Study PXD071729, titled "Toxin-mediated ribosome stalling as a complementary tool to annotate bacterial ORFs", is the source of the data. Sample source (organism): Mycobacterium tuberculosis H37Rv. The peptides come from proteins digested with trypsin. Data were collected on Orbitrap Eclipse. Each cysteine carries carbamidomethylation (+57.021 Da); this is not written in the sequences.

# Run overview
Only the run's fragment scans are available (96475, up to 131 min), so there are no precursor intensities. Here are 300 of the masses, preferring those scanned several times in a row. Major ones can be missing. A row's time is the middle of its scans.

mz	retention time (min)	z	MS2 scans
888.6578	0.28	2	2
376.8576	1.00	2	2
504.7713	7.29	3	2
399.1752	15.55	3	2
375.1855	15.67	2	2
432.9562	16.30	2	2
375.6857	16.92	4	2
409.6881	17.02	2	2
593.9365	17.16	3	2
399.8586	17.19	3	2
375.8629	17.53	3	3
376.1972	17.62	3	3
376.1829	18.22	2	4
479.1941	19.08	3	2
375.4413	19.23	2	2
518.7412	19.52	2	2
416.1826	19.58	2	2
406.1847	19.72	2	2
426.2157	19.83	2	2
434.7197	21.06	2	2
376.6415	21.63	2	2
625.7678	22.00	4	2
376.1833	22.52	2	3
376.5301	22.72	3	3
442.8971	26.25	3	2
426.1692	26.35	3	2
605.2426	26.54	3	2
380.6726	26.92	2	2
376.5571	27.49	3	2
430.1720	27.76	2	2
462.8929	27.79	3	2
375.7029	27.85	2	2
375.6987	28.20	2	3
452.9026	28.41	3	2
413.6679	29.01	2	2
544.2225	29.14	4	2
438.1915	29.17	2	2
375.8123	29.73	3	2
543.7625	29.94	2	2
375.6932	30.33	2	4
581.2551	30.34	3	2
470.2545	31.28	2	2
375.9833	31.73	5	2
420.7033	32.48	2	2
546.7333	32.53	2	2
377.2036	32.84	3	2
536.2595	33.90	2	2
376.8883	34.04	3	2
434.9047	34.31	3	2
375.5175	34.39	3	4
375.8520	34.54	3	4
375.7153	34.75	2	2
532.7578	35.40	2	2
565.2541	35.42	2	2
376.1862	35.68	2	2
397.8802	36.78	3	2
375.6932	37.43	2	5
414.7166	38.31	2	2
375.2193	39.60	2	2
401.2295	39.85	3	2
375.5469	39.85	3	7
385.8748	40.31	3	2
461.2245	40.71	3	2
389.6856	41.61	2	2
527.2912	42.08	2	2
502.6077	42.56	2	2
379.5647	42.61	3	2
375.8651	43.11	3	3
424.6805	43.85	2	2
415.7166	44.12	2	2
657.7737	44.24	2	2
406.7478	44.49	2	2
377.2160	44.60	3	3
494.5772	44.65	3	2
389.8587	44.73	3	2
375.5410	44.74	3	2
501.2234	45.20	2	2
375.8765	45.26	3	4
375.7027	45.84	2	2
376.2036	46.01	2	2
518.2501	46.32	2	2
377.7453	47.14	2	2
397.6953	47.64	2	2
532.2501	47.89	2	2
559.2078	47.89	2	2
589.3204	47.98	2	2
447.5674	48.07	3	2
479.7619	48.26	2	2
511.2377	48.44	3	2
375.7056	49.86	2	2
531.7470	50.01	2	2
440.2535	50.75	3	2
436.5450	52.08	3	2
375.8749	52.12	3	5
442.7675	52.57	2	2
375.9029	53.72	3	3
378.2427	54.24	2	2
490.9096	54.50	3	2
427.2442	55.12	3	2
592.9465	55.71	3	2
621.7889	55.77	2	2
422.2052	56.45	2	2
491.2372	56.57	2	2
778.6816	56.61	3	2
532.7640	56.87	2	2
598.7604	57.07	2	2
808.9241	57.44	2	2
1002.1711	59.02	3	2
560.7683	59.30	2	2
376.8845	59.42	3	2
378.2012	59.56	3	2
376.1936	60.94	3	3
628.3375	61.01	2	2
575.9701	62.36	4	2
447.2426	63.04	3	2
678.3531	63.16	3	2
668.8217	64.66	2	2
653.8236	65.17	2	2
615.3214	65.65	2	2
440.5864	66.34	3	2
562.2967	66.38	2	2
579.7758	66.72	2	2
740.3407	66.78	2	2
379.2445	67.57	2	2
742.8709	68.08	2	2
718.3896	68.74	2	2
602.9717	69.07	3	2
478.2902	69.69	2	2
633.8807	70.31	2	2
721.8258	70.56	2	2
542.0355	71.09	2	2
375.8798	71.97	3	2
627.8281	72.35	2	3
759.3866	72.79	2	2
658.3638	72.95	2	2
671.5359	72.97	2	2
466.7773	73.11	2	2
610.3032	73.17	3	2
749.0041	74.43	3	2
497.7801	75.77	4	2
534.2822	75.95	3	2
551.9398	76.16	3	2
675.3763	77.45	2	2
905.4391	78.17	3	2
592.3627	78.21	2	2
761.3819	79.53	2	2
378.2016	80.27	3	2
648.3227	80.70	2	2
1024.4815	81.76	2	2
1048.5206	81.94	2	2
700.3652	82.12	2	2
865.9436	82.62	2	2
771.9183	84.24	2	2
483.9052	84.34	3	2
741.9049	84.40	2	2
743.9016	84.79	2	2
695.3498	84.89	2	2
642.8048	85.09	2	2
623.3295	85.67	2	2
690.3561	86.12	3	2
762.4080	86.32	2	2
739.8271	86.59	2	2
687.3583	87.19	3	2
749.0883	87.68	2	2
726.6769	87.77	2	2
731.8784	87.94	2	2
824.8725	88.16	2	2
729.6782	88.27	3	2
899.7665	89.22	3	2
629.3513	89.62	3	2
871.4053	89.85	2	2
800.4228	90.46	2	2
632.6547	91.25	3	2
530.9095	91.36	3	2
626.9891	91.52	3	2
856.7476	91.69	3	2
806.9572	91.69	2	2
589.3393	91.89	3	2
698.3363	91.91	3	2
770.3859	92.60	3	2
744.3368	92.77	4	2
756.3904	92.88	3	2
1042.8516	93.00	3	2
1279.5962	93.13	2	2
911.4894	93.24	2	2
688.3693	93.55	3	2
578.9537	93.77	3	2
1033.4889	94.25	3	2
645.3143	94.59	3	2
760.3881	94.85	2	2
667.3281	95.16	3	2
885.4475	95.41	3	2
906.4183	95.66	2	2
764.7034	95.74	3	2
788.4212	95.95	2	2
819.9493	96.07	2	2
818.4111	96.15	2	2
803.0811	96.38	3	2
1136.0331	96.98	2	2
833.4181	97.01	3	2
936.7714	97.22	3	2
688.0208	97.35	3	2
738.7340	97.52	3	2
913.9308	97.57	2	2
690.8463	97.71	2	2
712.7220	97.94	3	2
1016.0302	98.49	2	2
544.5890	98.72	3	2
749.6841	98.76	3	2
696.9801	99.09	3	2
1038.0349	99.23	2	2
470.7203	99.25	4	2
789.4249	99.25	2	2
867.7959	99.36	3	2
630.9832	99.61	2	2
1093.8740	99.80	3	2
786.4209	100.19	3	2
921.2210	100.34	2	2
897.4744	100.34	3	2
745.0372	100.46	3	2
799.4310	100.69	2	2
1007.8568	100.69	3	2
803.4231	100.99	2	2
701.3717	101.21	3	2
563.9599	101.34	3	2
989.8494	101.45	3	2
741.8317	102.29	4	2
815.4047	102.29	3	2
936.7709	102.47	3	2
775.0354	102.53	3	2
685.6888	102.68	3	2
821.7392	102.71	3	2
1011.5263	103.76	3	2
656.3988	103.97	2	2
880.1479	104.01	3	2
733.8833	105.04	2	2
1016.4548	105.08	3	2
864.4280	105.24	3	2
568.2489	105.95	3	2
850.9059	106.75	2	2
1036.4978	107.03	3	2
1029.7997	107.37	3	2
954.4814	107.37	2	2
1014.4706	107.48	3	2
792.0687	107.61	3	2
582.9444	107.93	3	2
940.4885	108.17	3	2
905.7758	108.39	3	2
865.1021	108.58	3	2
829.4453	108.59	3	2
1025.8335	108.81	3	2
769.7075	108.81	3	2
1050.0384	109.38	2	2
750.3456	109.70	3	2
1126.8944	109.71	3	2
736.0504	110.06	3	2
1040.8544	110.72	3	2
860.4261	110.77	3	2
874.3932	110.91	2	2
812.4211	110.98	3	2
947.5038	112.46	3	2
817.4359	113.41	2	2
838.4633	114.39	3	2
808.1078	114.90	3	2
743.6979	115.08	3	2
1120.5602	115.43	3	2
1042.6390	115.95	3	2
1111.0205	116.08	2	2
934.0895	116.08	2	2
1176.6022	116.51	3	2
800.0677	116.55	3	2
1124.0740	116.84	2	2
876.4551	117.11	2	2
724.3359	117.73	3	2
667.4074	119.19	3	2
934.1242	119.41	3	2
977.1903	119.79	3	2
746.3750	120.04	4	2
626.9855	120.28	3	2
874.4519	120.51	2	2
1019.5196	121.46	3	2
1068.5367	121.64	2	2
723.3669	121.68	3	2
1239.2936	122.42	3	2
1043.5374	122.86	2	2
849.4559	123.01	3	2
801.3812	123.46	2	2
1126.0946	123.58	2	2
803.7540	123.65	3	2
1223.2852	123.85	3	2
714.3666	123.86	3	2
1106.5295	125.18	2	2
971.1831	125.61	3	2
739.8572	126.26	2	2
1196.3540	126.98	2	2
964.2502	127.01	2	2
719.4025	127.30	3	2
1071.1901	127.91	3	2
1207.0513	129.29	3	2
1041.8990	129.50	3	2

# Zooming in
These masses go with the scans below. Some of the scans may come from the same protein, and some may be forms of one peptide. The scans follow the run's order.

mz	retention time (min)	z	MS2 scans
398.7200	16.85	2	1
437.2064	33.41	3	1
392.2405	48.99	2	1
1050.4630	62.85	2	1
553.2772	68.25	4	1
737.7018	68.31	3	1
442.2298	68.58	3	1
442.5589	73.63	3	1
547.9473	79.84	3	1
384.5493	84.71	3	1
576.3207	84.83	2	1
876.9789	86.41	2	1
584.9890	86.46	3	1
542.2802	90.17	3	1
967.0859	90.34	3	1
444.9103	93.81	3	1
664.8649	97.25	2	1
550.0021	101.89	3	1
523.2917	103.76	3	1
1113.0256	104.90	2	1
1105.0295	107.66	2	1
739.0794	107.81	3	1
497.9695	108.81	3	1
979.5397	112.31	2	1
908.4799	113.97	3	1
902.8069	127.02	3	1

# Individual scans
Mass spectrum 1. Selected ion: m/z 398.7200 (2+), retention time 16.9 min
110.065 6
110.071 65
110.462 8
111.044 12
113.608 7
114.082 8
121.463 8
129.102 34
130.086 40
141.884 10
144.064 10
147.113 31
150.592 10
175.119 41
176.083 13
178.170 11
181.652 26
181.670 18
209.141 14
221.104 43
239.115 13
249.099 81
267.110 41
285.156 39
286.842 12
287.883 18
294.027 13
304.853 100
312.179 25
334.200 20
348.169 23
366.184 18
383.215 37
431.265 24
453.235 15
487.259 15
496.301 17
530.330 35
Shortlist:
#1 EHVANVK | very likely
Protein: O-phosphoserine sulfhydrylase (cysM, P9WP53)
Marked peaks: imm H at 110.071, y1-H2O at 129.102, y1-NH3 at 130.086, y1 at 147.113, a2 at 239.115, b2-H2O at 249.099, b2 at 267.110, internal VAN at 285.156, y6²⁺ at 334.200, b3-H2O at 348.169, b3 at 366.184, y4 at 431.265, y5 at 530.330

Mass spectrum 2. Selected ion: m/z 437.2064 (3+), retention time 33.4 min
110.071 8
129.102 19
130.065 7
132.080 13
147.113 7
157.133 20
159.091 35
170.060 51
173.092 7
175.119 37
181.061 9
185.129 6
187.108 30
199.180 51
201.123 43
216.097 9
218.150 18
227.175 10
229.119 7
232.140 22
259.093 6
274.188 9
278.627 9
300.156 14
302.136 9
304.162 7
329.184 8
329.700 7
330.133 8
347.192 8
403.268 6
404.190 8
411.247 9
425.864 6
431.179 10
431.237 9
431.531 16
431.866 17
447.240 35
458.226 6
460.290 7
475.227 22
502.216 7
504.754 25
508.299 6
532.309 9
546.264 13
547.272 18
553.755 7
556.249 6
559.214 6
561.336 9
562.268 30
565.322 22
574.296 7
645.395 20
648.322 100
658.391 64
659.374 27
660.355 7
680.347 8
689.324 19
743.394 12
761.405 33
Shortlist:
#1 WDDGRDGPHVR | near certain
Protein: O-phosphoserine sulfhydrylase (cysM, P9WP53)
Marked peaks: imm H at 110.071, imm W at 159.091, y1 at 175.119, y2 at 274.188, y3 at 411.247, precursor-NH3³⁺ at 431.531, precursor-NH3³⁺ isotope at 431.866, y8²⁺ at 447.240, y9²⁺ at 504.754, y4 at 508.299, y10-NH3²⁺ at 553.755, y10²⁺ at 562.268, y5 at 565.322, y6 at 680.347
Looks chimeric with: ILTAEEAK/2 at m/z 437.75, with y1 at 147.113, y2 at 218.150, b2 at 227.175, y3 at 347.192, y5 at 547.272, y6 at 648.322, y7 at 761.405

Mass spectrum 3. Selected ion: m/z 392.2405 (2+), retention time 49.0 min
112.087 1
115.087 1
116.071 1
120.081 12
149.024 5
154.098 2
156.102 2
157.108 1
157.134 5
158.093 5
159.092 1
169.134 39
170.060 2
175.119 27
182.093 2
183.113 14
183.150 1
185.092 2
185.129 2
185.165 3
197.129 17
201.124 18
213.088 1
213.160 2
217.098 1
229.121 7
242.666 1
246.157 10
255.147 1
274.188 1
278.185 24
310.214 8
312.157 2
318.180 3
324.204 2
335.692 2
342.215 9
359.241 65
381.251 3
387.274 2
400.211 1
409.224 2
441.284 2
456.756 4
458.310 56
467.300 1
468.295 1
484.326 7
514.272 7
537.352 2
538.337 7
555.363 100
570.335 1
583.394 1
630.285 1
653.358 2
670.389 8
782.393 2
Shortlist:
#1 IDPVLAR | near certain
Protein: Conserved protein (Rv3075c, I6YF40)
Marked peaks: imm R-NH3 at 112.087, y1-H2O at 157.108, internal LA-CO at 157.134, y1-NH3 at 158.093, internal PV-CO at 169.134, y1 at 175.119, internal DP-CO at 185.092, internal LA at 185.129, internal VL-CO at 185.165, internal PV at 197.129, a2 at 201.124, internal DP at 213.088, internal VL at 213.160, b2 at 229.121, y2 at 246.157, y5²⁺ at 278.185, internal PVL at 310.214, internal DPV at 312.157, y3-NH3 at 342.215, y3 at 359.241, internal PVLA at 381.251, y4-NH3 at 441.284, y4 at 458.310, y5-NH3 at 538.337, y5 at 555.363, y6-NH3 at 653.358, y6 at 670.389

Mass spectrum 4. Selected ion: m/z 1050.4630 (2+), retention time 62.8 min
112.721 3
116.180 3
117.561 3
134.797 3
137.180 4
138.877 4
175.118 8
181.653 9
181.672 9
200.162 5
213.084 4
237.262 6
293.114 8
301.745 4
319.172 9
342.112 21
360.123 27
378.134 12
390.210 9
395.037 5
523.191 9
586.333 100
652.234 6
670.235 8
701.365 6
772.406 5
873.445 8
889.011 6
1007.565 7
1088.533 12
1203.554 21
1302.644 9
Shortlist:
#1 (ac)-TSM(ox)YEQVDTNTADPVAGSR | near certain
Protein: Conserved protein (Rv3075c, I6YF40)
Marked peaks: y1 at 175.118, b2-H2O at 213.084, internal YE at 293.114, y3 at 319.172, b3-H2O at 360.123, b3 at 378.134, y4 at 390.210, b4-H2O at 523.191, y6 at 586.333, b5-H2O at 652.234, b5 at 670.235, y7 at 701.365, y8 at 772.406, y9 at 873.445, y11 at 1088.533, y12 at 1203.554, y13 at 1302.644

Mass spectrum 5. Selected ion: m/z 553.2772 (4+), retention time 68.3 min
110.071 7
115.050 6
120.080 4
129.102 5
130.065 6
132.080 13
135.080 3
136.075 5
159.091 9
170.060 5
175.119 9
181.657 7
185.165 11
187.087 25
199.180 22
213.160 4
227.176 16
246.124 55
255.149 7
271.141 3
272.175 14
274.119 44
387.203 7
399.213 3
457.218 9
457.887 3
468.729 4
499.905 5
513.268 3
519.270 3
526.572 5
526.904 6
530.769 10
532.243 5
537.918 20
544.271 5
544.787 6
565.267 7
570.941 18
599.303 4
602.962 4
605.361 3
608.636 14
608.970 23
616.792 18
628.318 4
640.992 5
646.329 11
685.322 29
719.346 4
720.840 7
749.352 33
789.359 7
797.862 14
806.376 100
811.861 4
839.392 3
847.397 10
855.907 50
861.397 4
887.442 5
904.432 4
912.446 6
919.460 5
Shortlist:
#1 SWLLVNGAHGDRFESAAHSR | near certain
Protein: Conserved protein (Rv3075c, I6YF40)
Marked peaks: imm H at 110.071, imm F at 120.080, imm W at 159.091, y1 at 175.119, internal LV-CO at 185.165, internal LL-CO at 199.180, internal LV at 213.160, internal LL at 227.176, a2 at 246.124, internal VNG at 271.141, b2 at 274.119, b3 at 387.203, y3 at 399.213, y12³⁺ at 457.218, y14³⁺ at 499.905, y9²⁺ at 530.769, y15³⁺ at 537.918, y16³⁺ at 570.941, y17³⁺ at 608.636, y17³⁺ isotope at 608.970, y11²⁺ at 616.792, y6 at 628.318, y18³⁺ at 646.329, y12²⁺ at 685.322, y13²⁺ at 720.840, y14²⁺ at 749.352, y15-NH3²⁺ at 797.862, y15²⁺ at 806.376, y16-NH3²⁺ at 847.397, y16²⁺ at 855.907, y8 at 904.432, y17²⁺ at 912.446

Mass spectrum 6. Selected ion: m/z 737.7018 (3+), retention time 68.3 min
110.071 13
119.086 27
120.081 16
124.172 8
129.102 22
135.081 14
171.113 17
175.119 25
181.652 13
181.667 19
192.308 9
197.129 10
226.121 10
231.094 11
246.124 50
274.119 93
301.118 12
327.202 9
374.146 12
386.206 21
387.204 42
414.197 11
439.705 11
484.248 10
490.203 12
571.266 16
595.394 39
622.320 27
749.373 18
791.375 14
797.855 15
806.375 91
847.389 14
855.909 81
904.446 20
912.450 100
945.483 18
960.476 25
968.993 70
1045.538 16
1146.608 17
Shortlist:
#1 SWLLVNGAHGDRFESAAHSR picked at isotope +1 | very likely
Protein: Conserved protein (Rv3075c, I6YF40)
Marked peaks: imm H at 110.071, imm F at 120.081, y1 at 175.119, a2 at 246.124, b2 at 274.119, internal LVN at 327.202, b3 at 387.204, y15-NH3²⁺ at 797.855, y15²⁺ at 806.375, y16-NH3²⁺ at 847.389, y16²⁺ at 855.909, y17²⁺ at 912.450, y18-NH3²⁺ at 960.476, y18²⁺ at 968.993

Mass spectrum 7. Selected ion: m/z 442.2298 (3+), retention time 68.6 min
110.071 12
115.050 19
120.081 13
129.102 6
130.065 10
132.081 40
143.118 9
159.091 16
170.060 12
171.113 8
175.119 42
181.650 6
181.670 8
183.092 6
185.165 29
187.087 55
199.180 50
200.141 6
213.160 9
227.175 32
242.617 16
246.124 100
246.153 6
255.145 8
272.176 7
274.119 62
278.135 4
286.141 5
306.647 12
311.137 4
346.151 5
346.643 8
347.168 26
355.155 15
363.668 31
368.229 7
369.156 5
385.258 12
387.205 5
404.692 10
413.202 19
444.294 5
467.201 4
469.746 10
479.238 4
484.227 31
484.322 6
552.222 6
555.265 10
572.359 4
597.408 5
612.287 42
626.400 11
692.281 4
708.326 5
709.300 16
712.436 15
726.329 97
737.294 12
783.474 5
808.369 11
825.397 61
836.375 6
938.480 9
Relative to scan 5, the neutral mass is about 885.41 Da lighter. Shared peaks include that scan's b2, b3 and y1. Shifted by that mass, divided by the ion's charge: that scan's y12²⁺ to 242.617 (y4²⁺ here), y13²⁺ to 278.135 (y5²⁺ here), y14²⁺ to 306.647 (y6²⁺ here), y15²⁺ to 363.668 (y7²⁺ here), y16²⁺ to 413.202 (y8²⁺ here).
Shortlist:
#1 SWLLVNGAHGDR | near certain
Protein: Conserved protein (Rv3075c, I6YF40)
Marked peaks: imm H at 110.071, imm W at 159.091, y1 at 175.119, internal LV-CO at 185.165, internal LL-CO at 199.180, internal LV at 213.160, internal LL at 227.175, y4²⁺ at 242.617, a2 at 246.124, b2 at 274.119, y5²⁺ at 278.135, y6²⁺ at 306.647, y3 at 347.168, y7-NH3²⁺ at 355.155, y7²⁺ at 363.668, b3 at 387.205, y8-NH3²⁺ at 404.692, y8²⁺ at 413.202, y4-NH3 at 467.201, y9²⁺ at 469.746, y4 at 484.227, y5 at 555.265, y6 at 612.287, y7-NH3 at 709.300, y7 at 726.329, y8-NH3 at 808.369, y8 at 825.397, y9 at 938.480
Looks chimeric with: VADLVPIR/2 at m/z 441.77, with b2 at 171.113, b3 at 286.141, y3 at 385.258, y4 at 484.322, y5 at 597.408, y6 at 712.436, y7 at 783.474

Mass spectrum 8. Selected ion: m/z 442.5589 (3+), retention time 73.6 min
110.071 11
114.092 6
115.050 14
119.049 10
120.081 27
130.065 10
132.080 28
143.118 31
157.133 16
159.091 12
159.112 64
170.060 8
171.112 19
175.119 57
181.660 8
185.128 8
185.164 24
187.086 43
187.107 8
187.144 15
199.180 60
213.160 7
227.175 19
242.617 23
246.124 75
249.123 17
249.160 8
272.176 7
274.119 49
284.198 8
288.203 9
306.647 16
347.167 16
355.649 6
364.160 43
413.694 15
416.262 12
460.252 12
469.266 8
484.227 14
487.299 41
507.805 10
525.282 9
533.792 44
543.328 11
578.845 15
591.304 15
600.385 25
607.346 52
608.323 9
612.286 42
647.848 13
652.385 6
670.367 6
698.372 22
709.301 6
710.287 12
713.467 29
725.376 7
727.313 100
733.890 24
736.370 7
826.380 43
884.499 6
Relative to scan 7, this peptide measures about 0.99 Da heavier. Recurring here: that scan's b2, y1, y3, y4, y4²⁺, y6 and y6²⁺. Shifted by that mass, divided by the ion's charge: that scan's y7 to 727.313, y7²⁺ to 364.160, y8 to 826.380, y8²⁺ to 413.694.
Shortlist:
#1 SWLLVN(deam)GAHGDR | near certain
Protein: Conserved protein (Rv3075c, I6YF40)
Marked peaks: imm H at 110.071, imm W at 159.091, y1 at 175.119, y4²⁺ at 242.617, a2 at 246.124, b2 at 274.119, y6²⁺ at 306.647, y3 at 347.167, y7-NH3²⁺ at 355.649, y7²⁺ at 364.160, y8²⁺ at 413.694, y4 at 484.227, y6 at 612.286, y7-H2O at 709.301, y7-NH3 at 710.287, y7 at 727.313, y8 at 826.380

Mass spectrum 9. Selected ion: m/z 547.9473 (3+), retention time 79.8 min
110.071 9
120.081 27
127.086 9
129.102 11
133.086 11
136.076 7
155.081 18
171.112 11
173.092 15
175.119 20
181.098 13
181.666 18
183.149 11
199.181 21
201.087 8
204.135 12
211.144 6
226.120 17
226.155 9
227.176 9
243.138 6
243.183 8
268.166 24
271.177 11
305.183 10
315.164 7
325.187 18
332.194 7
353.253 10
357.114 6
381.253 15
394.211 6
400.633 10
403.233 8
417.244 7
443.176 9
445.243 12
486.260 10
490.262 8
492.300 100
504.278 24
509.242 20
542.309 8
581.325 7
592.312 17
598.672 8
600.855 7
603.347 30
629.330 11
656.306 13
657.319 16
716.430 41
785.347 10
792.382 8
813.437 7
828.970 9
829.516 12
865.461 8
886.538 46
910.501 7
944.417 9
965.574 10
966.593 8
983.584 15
Shortlist:
#1 LIEATAVSAEFGM(ox)TGK picked at isotope +1 | very likely
Protein: Conserved protein (Rv3075c, I6YF40)
Marked peaks: imm F at 120.081, y1-H2O at 129.102, a2 at 199.181, y2 at 204.135, b2 at 227.176, y3 at 305.183, y5-CH4SO at 445.243, y5 at 509.242, b6-H2O at 581.325, y6-CH4SO at 592.312, y6 at 656.306, y7 at 785.347

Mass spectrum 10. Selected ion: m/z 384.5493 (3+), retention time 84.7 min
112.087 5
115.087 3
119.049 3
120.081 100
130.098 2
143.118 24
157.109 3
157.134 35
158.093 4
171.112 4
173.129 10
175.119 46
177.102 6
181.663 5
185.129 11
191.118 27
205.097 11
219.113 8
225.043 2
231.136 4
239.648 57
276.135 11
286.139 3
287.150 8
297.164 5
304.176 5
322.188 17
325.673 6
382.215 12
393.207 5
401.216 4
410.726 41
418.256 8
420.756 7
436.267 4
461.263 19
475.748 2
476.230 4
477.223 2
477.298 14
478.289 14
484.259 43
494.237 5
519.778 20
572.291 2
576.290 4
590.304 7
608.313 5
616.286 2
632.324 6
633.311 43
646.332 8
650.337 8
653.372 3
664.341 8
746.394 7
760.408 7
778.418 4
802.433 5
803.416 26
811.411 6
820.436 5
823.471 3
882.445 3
Shortlist:
#1 LAFGIGDFRR | near certain
Protein: Conserved protein (Rv3075c, I6YF40)
Marked peaks: imm R-NH3 at 112.087, imm F at 120.081, internal GI-CO at 143.118, y1-H2O at 157.109, a2 at 157.134, y1-NH3 at 158.093, internal GI at 171.112, y1 at 175.119, internal FG-CO at 177.102, b2 at 185.129, internal AF-CO at 191.118, internal FG at 205.097, internal AF at 219.113, y3-NH3²⁺ at 231.136, y3²⁺ at 239.648, internal AFG at 276.135, internal IGD at 286.139, y4²⁺ at 297.164, internal FR at 304.176, y5²⁺ at 325.673, y6²⁺ at 382.215, y7²⁺ at 410.726, y3-NH3 at 461.263, y8-NH3²⁺ at 475.748, internal GDFR at 476.230, y3 at 478.289, y8²⁺ at 484.259, y9²⁺ at 519.778, y4-NH3 at 576.290, y5-H2O at 632.324, y5-NH3 at 633.311, y5 at 650.337, y6-NH3 at 746.394, y7-H2O at 802.433, b8-H2O at 803.416, y7 at 820.436

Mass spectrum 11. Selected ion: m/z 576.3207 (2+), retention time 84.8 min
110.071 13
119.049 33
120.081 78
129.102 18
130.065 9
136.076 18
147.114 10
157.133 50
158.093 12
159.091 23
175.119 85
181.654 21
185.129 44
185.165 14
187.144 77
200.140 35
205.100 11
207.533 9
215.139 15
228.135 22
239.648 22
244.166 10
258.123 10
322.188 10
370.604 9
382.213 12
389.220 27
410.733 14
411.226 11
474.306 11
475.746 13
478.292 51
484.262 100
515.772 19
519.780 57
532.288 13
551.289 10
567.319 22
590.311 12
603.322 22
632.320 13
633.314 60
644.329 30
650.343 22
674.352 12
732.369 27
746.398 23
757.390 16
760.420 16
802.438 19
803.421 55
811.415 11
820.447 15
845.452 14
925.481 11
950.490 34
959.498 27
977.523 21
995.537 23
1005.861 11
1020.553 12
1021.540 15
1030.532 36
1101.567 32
The same neutral mass as scan 10, at another charge and at about the same time. Recurring here: scan 10's y1, y3, y5, y6²⁺, y7, y7²⁺, y8²⁺ and y9²⁺.
Shortlist:
#1 LAFGIGDFRR | very likely
Protein: Conserved protein (Rv3075c, I6YF40)
Marked peaks: imm F at 120.081, a2 at 157.133, y1-NH3 at 158.093, y1 at 175.119, b2 at 185.129, internal FG at 205.100, internal GIG at 228.135, y6²⁺ at 382.213, b4 at 389.220, y7²⁺ at 410.733, y8-NH3²⁺ at 475.746, y3 at 478.292, y8²⁺ at 484.262, y9²⁺ at 519.780, precursor-H2O²⁺ at 567.319, y5-H2O at 632.320, y5-NH3 at 633.314, y5 at 650.343, b7 at 674.352, y6-NH3 at 746.398, y7-H2O at 802.438, b8-H2O at 803.421, y7 at 820.447, y8-NH3 at 950.490, b9-H2O at 959.498, b9 at 977.523, y9-H2O at 1020.553, y9-NH3 at 1021.540
Looks chimeric with: TLNIWAANLEANKDR/3 at m/z 576.97, with b2 at 215.139, y4 at 532.288, y5 at 603.322, y6 at 732.369, y7 at 845.452, y9 at 1030.532, y10 at 1101.567

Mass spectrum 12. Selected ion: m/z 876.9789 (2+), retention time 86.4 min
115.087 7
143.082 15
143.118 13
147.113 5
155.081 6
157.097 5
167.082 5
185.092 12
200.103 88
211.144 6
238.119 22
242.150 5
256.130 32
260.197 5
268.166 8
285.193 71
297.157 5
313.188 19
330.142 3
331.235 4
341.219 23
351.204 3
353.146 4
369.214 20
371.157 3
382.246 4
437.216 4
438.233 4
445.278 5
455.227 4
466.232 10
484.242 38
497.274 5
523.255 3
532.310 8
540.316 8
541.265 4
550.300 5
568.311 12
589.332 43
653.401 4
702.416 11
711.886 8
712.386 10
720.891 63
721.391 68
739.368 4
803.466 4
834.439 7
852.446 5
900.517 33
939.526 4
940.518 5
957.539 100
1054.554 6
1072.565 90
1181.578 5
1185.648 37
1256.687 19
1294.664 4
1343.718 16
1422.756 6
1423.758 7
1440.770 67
Shortlist:
#1 AAGLPSAIDGPTIGSNALK | near certain
Protein: Conserved protein (Rv3075c, I6YF40)
Marked peaks: a2 at 115.087, b2 at 143.082, y1 at 147.113, internal GP at 155.081, internal PS-CO at 157.097, internal PS-H2O at 167.082, internal PS at 185.092, b3 at 200.103, internal LP at 211.144, internal PSA-H2O at 238.119, internal AGL at 242.150, internal PSA at 256.130, y2 at 260.197, internal GLP at 268.166, a4 at 285.193, b4 at 313.188, internal GSNA at 330.142, y3 at 331.235, internal LPSA at 369.214, internal DGPT at 371.157, y4 at 445.278, internal PSAID at 484.242, b6 at 497.274, y5 at 532.310, a7 at 540.316, internal PSAIDG at 541.265, b7-H2O at 550.300, b7 at 568.311, y6 at 589.332, y7 at 702.416, y15-H2O²⁺ at 711.886, y15-H2O²⁺ isotope at 712.386, y15²⁺ at 720.891, y15²⁺ isotope at 721.391, y8 at 803.466, y9 at 900.517, y10-H2O at 939.526, y10-NH3 at 940.518, y10 at 957.539, y11-H2O at 1054.554, y11 at 1072.565, y12 at 1185.648, y13 at 1256.687, y14 at 1343.718, y15-H2O at 1422.756, y15-NH3 at 1423.758, y15 at 1440.770

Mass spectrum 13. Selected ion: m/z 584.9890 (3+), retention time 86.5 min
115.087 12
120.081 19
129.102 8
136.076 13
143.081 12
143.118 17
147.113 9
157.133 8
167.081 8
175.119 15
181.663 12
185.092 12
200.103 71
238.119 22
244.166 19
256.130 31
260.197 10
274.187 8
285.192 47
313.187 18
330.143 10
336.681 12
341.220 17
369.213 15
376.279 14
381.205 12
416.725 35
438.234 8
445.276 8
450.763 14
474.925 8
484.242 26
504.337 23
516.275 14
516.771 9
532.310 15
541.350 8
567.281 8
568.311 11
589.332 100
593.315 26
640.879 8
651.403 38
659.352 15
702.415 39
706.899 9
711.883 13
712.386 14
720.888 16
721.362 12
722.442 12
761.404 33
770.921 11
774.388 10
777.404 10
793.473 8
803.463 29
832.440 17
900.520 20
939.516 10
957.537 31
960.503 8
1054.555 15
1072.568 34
The same neutral mass as scan 12, at another charge and at about the same time. Shared peaks include scan 12's y5, y6, y7, y8, y9, y10, y11 and y15²⁺.
Shortlist:
#1 AAGLPSAIDGPTIGSNALK | near certain
Protein: Conserved protein (Rv3075c, I6YF40)
Marked peaks: a2 at 115.087, y1-H2O at 129.102, b2 at 143.081, y1 at 147.113, internal PS-H2O at 167.081, internal PS at 185.092, b3 at 200.103, internal PSA-H2O at 238.119, internal PSA at 256.130, y2 at 260.197, a4 at 285.192, b4 at 313.187, internal GSNA at 330.143, internal LPSA at 369.213, y4 at 445.276, y9²⁺ at 450.763, internal PSAID at 484.242, y5 at 532.310, b7 at 568.311, y6 at 589.332, y7 at 702.415, y15-H2O²⁺ at 711.883, y15-H2O²⁺ isotope at 712.386, y15²⁺ at 720.888, y8 at 803.463, y9 at 900.520, y10 at 957.537, y11-H2O at 1054.555, y11 at 1072.568

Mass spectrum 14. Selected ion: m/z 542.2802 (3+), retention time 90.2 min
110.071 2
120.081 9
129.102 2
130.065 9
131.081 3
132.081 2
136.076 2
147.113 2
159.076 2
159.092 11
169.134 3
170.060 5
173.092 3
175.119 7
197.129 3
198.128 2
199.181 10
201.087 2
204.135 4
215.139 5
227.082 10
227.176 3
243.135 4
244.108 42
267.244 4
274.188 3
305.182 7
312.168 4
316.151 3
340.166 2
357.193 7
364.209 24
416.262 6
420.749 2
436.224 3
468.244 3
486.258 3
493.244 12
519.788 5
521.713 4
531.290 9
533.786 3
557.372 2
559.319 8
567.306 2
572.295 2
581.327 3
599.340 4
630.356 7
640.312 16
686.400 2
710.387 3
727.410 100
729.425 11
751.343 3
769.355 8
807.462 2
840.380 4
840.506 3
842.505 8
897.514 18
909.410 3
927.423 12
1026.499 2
Shortlist:
#1 LIEATAVSAEFGMTGK | near certain
Protein: Conserved protein (Rv3075c, I6YF40)
Marked peaks: imm F at 120.081, y1-H2O at 129.102, y1 at 147.113, a2 at 199.181, y2 at 204.135, b2 at 227.176, y3 at 305.182, y4 at 436.224, y5 at 493.244, b6-H2O at 581.327, b6 at 599.340, y6 at 640.312, y7-H2O at 751.343, y7 at 769.355, y9-H2O at 909.410, y9 at 927.423, y10 at 1026.499
Looks chimeric with: WGLPVDQLR/2 at m/z 542.30, with y1 at 175.119, b2 at 244.108, b3 at 357.193, y3 at 416.262, y4 at 531.290, y5 at 630.356, y6 at 727.410, y8 at 897.514

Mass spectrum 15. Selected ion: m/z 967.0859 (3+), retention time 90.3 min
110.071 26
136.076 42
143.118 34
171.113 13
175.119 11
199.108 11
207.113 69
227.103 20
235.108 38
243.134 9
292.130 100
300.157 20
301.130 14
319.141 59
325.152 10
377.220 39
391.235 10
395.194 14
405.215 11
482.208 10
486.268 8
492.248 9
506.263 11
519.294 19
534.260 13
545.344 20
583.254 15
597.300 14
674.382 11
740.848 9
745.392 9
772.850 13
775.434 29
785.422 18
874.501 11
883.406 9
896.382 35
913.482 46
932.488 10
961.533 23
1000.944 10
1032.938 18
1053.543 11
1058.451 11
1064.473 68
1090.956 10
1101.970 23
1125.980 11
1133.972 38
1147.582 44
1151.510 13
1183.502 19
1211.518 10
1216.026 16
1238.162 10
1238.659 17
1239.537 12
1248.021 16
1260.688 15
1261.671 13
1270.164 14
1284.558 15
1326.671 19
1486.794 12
Shortlist:
#1 AYGIEVSDFEDEPVHM(ox)PAPTDTYHY | near certain
Protein: Conserved protein (Rv3075c, I6YF40)
Marked peaks: imm H at 110.071, imm Y at 136.076, internal GI-CO at 143.118, internal GI at 171.113, internal PT at 199.108, a2 at 207.113, internal EP at 227.103, b2 at 235.108, internal IE at 243.134, b3 at 292.130, internal GIE at 300.157, y2-H2O at 301.130, y2 at 319.141, a4 at 377.220, b4 at 405.215, y3 at 482.208, a5 at 506.263, b5 at 534.260, y4 at 583.254, y13-CH4SO²⁺ at 740.848, y13²⁺ at 772.850, y7 at 896.382, y17-CH4SO²⁺ at 1000.944, y17²⁺ at 1032.938, y9 at 1064.473, y19-CH4SO²⁺ at 1101.970, y19²⁺ at 1133.972, y20-CH4SO²⁺ at 1151.510, y20²⁺ at 1183.502, y10 at 1211.518, y21-CH4SO²⁺ at 1216.026, y21²⁺ at 1248.021

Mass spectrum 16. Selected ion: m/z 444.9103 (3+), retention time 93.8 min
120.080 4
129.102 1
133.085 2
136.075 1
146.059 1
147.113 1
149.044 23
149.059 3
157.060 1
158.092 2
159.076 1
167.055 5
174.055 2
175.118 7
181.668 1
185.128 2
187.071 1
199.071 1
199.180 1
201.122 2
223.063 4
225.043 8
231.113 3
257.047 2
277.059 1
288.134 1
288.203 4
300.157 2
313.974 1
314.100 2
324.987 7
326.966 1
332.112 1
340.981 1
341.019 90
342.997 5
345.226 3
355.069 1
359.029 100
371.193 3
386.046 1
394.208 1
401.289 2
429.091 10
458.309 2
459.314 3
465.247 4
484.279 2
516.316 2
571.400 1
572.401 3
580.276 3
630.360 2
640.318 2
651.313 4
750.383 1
Shortlist:
#1 ADIALVVADAGW(kyn)K | toss-up
Protein: O-phosphoserine sulfhydrylase (cysM, P9WP53), if the peptide is right
Marked peaks: y1-H2O at 129.102, y1 at 147.113, a2 at 159.076, b2 at 187.071, b3 at 300.157, b4 at 371.193, y3 at 394.208, y4 at 465.247, b5 at 484.279, y5 at 580.276, y6 at 651.313, y7 at 750.383

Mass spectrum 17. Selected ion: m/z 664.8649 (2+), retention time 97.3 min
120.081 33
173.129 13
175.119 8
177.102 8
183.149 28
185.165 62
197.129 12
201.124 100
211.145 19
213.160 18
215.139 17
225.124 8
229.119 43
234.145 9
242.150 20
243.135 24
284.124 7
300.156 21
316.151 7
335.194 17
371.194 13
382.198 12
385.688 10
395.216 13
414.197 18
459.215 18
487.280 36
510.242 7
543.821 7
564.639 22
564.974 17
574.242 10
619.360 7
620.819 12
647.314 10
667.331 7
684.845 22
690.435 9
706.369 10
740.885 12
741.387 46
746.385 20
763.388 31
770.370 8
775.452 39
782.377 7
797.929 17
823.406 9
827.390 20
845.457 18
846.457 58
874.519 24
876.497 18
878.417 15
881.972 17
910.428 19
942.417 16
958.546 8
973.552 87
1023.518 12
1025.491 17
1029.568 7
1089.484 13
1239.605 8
Shortlist:
#1 ADIALVVADAGWK | very likely
Protein: O-phosphoserine sulfhydrylase (cysM, P9WP53)
Marked peaks: b3 at 300.156, b4 at 371.194, y6 at 647.314, y7 at 746.385, y8 at 845.457, y9 at 958.546, y10 at 1029.568
Looks chimeric with: IVTVDLHTDQIQGFFDGPVDHM(ox)R/4 at m/z 664.83, with y1 at 175.119, b2 at 213.160, y3 at 459.215, y4 at 574.242, y7 at 827.390, y8 at 942.417, y9 at 1089.484

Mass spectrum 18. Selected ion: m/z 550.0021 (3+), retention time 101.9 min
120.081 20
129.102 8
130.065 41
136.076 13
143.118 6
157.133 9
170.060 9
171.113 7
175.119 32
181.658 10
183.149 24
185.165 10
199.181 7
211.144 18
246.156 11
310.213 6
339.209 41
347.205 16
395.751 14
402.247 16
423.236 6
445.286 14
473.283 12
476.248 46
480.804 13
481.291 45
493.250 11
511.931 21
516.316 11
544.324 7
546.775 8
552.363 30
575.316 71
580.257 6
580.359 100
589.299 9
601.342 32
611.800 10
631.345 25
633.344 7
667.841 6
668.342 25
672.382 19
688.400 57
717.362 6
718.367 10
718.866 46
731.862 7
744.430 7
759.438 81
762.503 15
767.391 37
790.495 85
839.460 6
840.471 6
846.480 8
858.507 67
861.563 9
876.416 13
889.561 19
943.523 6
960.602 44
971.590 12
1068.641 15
Shortlist:
#1 RLPNVPIVALVETAR | near certain
Protein: Conserved protein (Rv3075c, I6YF40)
Marked peaks: internal VA-CO at 143.118, internal VA at 171.113, y1 at 175.119, internal LP-CO at 183.149, internal LP at 211.144, y2 at 246.156, internal VPI at 310.213, b6²⁺ at 339.209, y3 at 347.205, b7²⁺ at 395.751, b8²⁺ at 445.286, y4 at 476.248, b9²⁺ at 480.804, b4 at 481.291, precursor-NH3³⁺ at 544.324, a5 at 552.363, y5 at 575.316, b5 at 580.359, y6 at 688.400, y7 at 759.438, a7 at 762.503, b7 at 790.495, y8 at 858.507, a8 at 861.563, b8 at 889.561, b9 at 960.602, y9 at 971.590, y10 at 1068.641
Looks chimeric with: LLAENYGAAIDEVLR/3 at m/z 549.63, with y4 at 516.316, y5 at 631.345, y6 at 744.430, y9 at 943.523

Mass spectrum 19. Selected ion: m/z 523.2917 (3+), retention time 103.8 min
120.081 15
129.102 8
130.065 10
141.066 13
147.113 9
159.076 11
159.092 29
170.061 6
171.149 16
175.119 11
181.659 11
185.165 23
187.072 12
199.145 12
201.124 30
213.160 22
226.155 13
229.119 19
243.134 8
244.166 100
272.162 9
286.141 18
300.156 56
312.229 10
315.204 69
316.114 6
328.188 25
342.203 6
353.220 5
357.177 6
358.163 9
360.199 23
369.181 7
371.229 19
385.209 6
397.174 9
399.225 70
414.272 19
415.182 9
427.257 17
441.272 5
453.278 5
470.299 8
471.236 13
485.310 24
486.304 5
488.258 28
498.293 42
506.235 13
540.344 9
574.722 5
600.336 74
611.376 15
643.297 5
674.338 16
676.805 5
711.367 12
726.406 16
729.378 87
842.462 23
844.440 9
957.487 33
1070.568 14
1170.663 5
Shortlist:
#1 ADIVVLDIEDAVAPK | near certain
Protein: Conserved protein (Rv3075c, I6YF40)
Marked peaks: y1-H2O at 129.102, y1 at 147.113, a2 at 159.076, internal VV-CO at 171.149, internal IV-CO at 185.165, b2 at 187.072, internal VV at 199.145, internal DI-CO at 201.124, internal IV at 213.160, y2-H2O at 226.155, internal DI at 229.119, internal IE at 243.134, y2 at 244.166, a3 at 272.162, internal DAV at 286.141, b3 at 300.156, internal IVV at 312.229, y3 at 315.204, internal EDA at 316.114, internal DIV at 328.188, internal LDI at 342.203, internal DAVA at 357.177, internal DIE at 358.163, a4 at 371.229, b4 at 399.225, y4 at 414.272, internal EDAV at 415.182, internal DIVV at 427.257, internal VLDI at 441.272, a5 at 470.299, y5 at 485.310, b5 at 498.293, y6 at 600.336, b6 at 611.376, y7-H2O at 711.367, b7 at 726.406, y7 at 729.378, y8 at 842.462, y9 at 957.487, y10 at 1070.568

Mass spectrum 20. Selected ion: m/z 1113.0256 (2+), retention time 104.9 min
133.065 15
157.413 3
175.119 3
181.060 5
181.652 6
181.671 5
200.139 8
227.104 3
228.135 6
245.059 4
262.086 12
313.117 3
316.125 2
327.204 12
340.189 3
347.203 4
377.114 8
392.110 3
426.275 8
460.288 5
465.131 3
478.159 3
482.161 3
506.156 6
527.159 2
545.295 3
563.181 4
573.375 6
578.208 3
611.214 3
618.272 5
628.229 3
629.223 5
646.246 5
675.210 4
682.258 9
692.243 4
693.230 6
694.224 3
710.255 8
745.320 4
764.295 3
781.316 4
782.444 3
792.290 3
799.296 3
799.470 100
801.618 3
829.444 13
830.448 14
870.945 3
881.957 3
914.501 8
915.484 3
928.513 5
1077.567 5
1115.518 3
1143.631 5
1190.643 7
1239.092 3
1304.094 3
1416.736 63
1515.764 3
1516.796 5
Shortlist:
#1 NM(ox)DEGFVPELYDPEILTAR | near certain
Protein: O-phosphoserine sulfhydrylase (cysM, P9WP53)
Marked peaks: y1 at 175.119, internal PE at 227.104, b2-NH3 at 245.059, b2 at 262.086, b3-CH4SO at 313.117, internal PEL at 340.189, y3 at 347.203, b3 at 377.114, internal M(ox)DE at 392.110, y4 at 460.288, a4 at 478.159, b4 at 506.156, b5 at 563.181, y5 at 573.375, b6-CH4SO at 646.246, b6-H2O at 692.243, b6-NH3 at 693.230, b6 at 710.255, b7-CH4SO at 745.320, y7-NH3 at 782.444, b7-NH3 at 792.290, y7 at 799.470, y8 at 914.501, y9 at 1077.567, y10 at 1190.643, y12 at 1416.736
Looks chimeric with: NIVVIGSGATAVTLVPALADSGAK/2 at m/z 1112.63, with b2 at 228.135, b3 at 327.204, b4 at 426.275, y9 at 829.444, y10 at 928.513

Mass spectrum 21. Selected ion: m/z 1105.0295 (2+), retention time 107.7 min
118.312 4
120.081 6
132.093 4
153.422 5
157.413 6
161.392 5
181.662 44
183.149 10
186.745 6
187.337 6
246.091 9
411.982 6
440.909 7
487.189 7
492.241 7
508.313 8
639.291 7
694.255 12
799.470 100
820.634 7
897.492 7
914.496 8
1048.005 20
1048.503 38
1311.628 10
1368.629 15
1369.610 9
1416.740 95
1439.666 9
Against scan 20, this peptide measures about 15.99 Da lighter. The peaks in common include that scan's y7, y8 and y12. Moved by the same mass: scan 20's b2 to 246.091, b6 to 694.255.
Shortlist:
#1 NMDEGFVPELYDPEILTAR | very likely
Protein: O-phosphoserine sulfhydrylase (cysM, P9WP53)
Marked peaks: imm F at 120.081, b2 at 246.091, b6 at 694.255, y7 at 799.470, y8 at 914.496, y18²⁺ at 1048.005, y18²⁺ isotope at 1048.503, y12 at 1416.740
Looks chimeric with: LPPSINFAGPSPYIDFDAMR/2 at m/z 1104.54, with b5 at 508.313, y5 at 639.291, y12 at 1368.629, y13 at 1439.666

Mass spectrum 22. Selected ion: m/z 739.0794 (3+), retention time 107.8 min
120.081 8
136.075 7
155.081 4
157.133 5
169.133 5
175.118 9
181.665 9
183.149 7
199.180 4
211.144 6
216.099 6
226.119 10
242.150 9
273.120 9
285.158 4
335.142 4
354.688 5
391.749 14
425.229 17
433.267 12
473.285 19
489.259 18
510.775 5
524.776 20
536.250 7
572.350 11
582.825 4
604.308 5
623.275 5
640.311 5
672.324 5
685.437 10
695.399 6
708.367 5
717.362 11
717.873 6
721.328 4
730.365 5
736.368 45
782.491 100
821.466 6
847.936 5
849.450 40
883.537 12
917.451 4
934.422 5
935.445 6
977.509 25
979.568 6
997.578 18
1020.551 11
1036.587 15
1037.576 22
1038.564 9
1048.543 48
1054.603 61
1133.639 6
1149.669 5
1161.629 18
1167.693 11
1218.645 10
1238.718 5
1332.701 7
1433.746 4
Shortlist:
#1 TRYDSLLQALGNTPLVGLQR | near certain
Protein: O-phosphoserine sulfhydrylase (cysM, P9WP53)
Marked peaks: imm Y at 136.075, y1 at 175.118, internal PL-CO at 183.149, internal PL at 211.144, internal NT at 216.099, internal LQ at 242.150, internal GNT at 273.120, internal LGN at 285.158, y7²⁺ at 391.749, b7²⁺ at 425.229, y8-H2O²⁺ at 433.267, y4 at 473.285, b8²⁺ at 489.259, b9²⁺ at 524.776, b4 at 536.250, y5 at 572.350, b5 at 623.275, y6 at 685.437, b13-H2O²⁺ at 708.367, b6 at 736.368, y7 at 782.491, b7 at 849.450, y8 at 883.537, b8 at 977.509, y9-H2O at 979.568, y9 at 997.578, a9 at 1020.551, y10-H2O at 1036.587, y10-NH3 at 1037.576, b9 at 1048.543, y10 at 1054.603, a10 at 1133.639, y11-H2O at 1149.669, b10 at 1161.629, y11 at 1167.693, b11 at 1218.645, y12 at 1238.718, b12 at 1332.701, b13 at 1433.746

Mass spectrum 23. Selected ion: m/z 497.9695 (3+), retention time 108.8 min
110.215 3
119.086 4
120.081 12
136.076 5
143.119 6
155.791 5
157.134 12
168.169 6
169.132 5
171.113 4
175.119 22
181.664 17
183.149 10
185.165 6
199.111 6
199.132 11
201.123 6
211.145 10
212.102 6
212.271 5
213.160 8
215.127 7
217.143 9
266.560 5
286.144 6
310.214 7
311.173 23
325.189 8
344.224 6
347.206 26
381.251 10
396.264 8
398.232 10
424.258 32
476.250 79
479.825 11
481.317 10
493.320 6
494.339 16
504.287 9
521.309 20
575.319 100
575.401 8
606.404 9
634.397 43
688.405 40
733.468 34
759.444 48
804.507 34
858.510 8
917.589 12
Relative to scan 18, the neutral mass is about 156.10 Da lighter. Shared peaks include scan 18's y1, y3, y4, y5, y6, y7 and y8. Moved by the same mass: scan 18's b4 to 325.189 (b3 here), b5 to 424.258 (b4 here), b7 to 634.397 (b6 here), b8 to 733.468 (b7 here), b9 to 804.507 (b8 here).
Shortlist:
#1 LPNVPIVALVETAR | near certain
Protein: Conserved protein (Rv3075c, I6YF40)
Marked peaks: internal VA-CO at 143.119, internal VA at 171.113, y1 at 175.119, a2 at 183.149, internal IV-CO at 185.165, b2 at 211.145, internal IV at 213.160, internal VPI at 310.214, internal PNV at 311.173, b3 at 325.189, y3 at 347.206, internal PIVA at 381.251, a4 at 396.264, b4 at 424.258, y4 at 476.250, a5 at 493.320, internal PIVAL at 494.339, b5-NH3 at 504.287, b5 at 521.309, y5 at 575.319, a6 at 606.404, b6 at 634.397, y6 at 688.405, b7 at 733.468, y7 at 759.444, b8 at 804.507, y8 at 858.510, b9 at 917.589

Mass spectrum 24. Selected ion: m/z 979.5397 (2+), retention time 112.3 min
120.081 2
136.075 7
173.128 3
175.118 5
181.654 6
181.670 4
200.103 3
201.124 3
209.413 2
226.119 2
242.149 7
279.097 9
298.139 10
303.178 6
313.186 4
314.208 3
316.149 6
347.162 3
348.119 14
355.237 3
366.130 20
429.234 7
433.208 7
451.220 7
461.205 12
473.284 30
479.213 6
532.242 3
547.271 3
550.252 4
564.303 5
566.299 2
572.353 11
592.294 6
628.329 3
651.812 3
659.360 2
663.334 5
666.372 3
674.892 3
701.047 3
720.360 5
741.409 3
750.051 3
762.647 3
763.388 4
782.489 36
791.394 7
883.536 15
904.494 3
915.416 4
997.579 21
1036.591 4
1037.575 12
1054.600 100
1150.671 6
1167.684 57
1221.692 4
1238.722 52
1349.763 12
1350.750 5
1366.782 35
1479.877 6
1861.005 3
Relative to scan 22, the neutral mass is about 257.15 Da lighter. The peaks in common include that scan's y4, y5, y7, y8, y9, y10, y11 and y12. Moved by the same mass: that scan's b4 to 279.097 (b2 here), b5 to 366.130 (b3 here), b6 to 479.213 (b4 here), b7 to 592.294 (b5 here), b8 to 720.360 (b6 here).
Shortlist:
#1 YDSLLQALGNTPLVGLQR | near certain
Protein: O-phosphoserine sulfhydrylase (cysM, P9WP53)
Marked peaks: imm Y at 136.075, internal SL-CO at 173.128, y1 at 175.118, internal QA at 200.103, internal SL at 201.124, internal LQ at 242.149, b2 at 279.097, internal DSL-H2O at 298.139, y2 at 303.178, internal LQA at 313.186, internal SLL at 314.208, internal DSL at 316.149, b3-H2O at 348.119, internal LLQ at 355.237, b3 at 366.130, internal DSLL at 429.234, a4 at 451.220, b4-H2O at 461.205, y4 at 473.284, b4 at 479.213, a5 at 564.303, y5 at 572.353, b5 at 592.294, y13-H2O²⁺ at 674.892, b6 at 720.360, y7 at 782.489, b7 at 791.394, y8 at 883.536, y9 at 997.579, y10-H2O at 1036.591, y10-NH3 at 1037.575, y10 at 1054.600, y11 at 1167.684, y12-NH3 at 1221.692, y12 at 1238.722, y13-NH3 at 1349.763, y13 at 1366.782, y14 at 1479.877

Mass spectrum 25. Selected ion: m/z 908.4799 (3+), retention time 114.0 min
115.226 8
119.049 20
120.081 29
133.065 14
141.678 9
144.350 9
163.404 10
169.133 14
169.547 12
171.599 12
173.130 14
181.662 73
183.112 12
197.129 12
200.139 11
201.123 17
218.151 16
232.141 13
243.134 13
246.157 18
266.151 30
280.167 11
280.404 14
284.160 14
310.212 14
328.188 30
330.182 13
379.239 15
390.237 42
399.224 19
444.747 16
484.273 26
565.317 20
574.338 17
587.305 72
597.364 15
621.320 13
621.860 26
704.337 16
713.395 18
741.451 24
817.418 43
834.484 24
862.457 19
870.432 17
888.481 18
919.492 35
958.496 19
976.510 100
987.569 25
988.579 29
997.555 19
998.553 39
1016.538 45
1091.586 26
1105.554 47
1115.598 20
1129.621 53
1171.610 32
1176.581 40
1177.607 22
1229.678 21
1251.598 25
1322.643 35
Shortlist:
#1 QLLELYGAQIIFSAAEGGSNTAVATAK | very likely
Protein: O-phosphoserine sulfhydrylase (cysM, P9WP53)
Marked peaks: imm F at 120.081, y2-H2O at 200.139, y2-NH3 at 201.123, y2 at 218.151, y4 at 390.237, b4 at 484.273, b5 at 597.364, y9 at 862.457, b8 at 888.481, y10 at 919.492, y11-H2O at 958.496, y11 at 976.510, b9 at 1016.538, y12 at 1105.554, b10 at 1129.621, y13 at 1176.581
Looks chimeric with: DVLAAGDFWGGAGSVACQEFITQLGR/3 at m/z 909.11, with y2 at 232.141, b3 at 328.188, b4 at 399.224, y7 at 834.484, y9 at 1091.586

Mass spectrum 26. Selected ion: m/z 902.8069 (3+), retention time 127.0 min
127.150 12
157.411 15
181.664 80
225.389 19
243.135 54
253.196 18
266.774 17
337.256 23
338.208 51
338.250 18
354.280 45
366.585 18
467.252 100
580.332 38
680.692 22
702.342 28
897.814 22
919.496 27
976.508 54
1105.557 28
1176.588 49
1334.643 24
Relative to scan 25, this peptide measures about 17.02 Da lighter. Shared peaks include scan 25's y10, y11, y12 and y13. Shifted by that mass: scan 25's b4 to 467.252, b5 to 580.332.
Shortlist:
#1 (pyro)-QLLELYGAQIIFSAAEGGSNTAVATAK | very likely
Protein: O-phosphoserine sulfhydrylase (cysM, P9WP53)
Marked peaks: internal LE at 243.135, b3 at 338.208, b4 at 467.252, b5 at 580.332, y10 at 919.496, y11 at 976.508, y12 at 1105.557, y13 at 1176.588, y15 at 1334.643

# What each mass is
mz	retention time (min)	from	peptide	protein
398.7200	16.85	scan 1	EHVANVK	cysM
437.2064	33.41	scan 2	WDDGRDGPHVR	cysM
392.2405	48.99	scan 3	IDPVLAR	Conserved protein (I6YF40)
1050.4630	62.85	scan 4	(ac)-TSM(ox)YEQVDTNTADPVAGSR	Conserved protein (I6YF40)
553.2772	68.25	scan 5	SWLLVNGAHGDRFESAAHSR	Conserved protein (I6YF40)
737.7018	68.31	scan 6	SWLLVNGAHGDRFESAAHSR picked at isotope +1	Conserved protein (I6YF40)
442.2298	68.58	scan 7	SWLLVNGAHGDR	Conserved protein (I6YF40)
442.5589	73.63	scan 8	SWLLVN(deam)GAHGDR	Conserved protein (I6YF40)
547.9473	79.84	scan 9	LIEATAVSAEFGM(ox)TGK picked at isotope +1	Conserved protein (I6YF40)
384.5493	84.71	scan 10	LAFGIGDFRR	Conserved protein (I6YF40)
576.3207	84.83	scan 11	LAFGIGDFRR	Conserved protein (I6YF40)
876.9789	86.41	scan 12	AAGLPSAIDGPTIGSNALK	Conserved protein (I6YF40)
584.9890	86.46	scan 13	AAGLPSAIDGPTIGSNALK	Conserved protein (I6YF40)
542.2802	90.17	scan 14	LIEATAVSAEFGMTGK	Conserved protein (I6YF40)
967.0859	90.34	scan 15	AYGIEVSDFEDEPVHM(ox)PAPTDTYHY	Conserved protein (I6YF40)
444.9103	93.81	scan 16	ADIALVVADAGW(kyn)K (only a guess)	cysM, if the peptide is right
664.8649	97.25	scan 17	ADIALVVADAGWK	cysM
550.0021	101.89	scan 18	RLPNVPIVALVETAR	Conserved protein (I6YF40)
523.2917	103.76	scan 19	ADIVVLDIEDAVAPK	Conserved protein (I6YF40)
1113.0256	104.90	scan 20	NM(ox)DEGFVPELYDPEILTAR	cysM
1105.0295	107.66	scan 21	NMDEGFVPELYDPEILTAR	cysM
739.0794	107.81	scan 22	TRYDSLLQALGNTPLVGLQR	cysM
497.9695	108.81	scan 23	LPNVPIVALVETAR	Conserved protein (I6YF40)
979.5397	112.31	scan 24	YDSLLQALGNTPLVGLQR	cysM
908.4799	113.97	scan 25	QLLELYGAQIIFSAAEGGSNTAVATAK	cysM
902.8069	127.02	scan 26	(pyro)-QLLELYGAQIIFSAAEGGSNTAVATAK	cysM

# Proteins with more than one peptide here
- Scans 1, 2, 17, 20, 21, 22, 24, 25 and 26: 7 peptides of O-phosphoserine sulfhydrylase (cysM, P9WP53). These scans cover residues 2-21, 26-36, 111-137, 198-204, 221-239 and 287-299 of its 323 residues. Scan 16 may belong here too.
- Scans 3, 4, 5, 6, 7, 8, 9, 10, 11, 12, 13, 14, 15, 18, 19 and 23: 11 peptides of Conserved protein (Rv3075c, I6YF40). These scans cover residues 2-62, 125-139, 156-165, 189-223 and 283-307 of its 307 residues.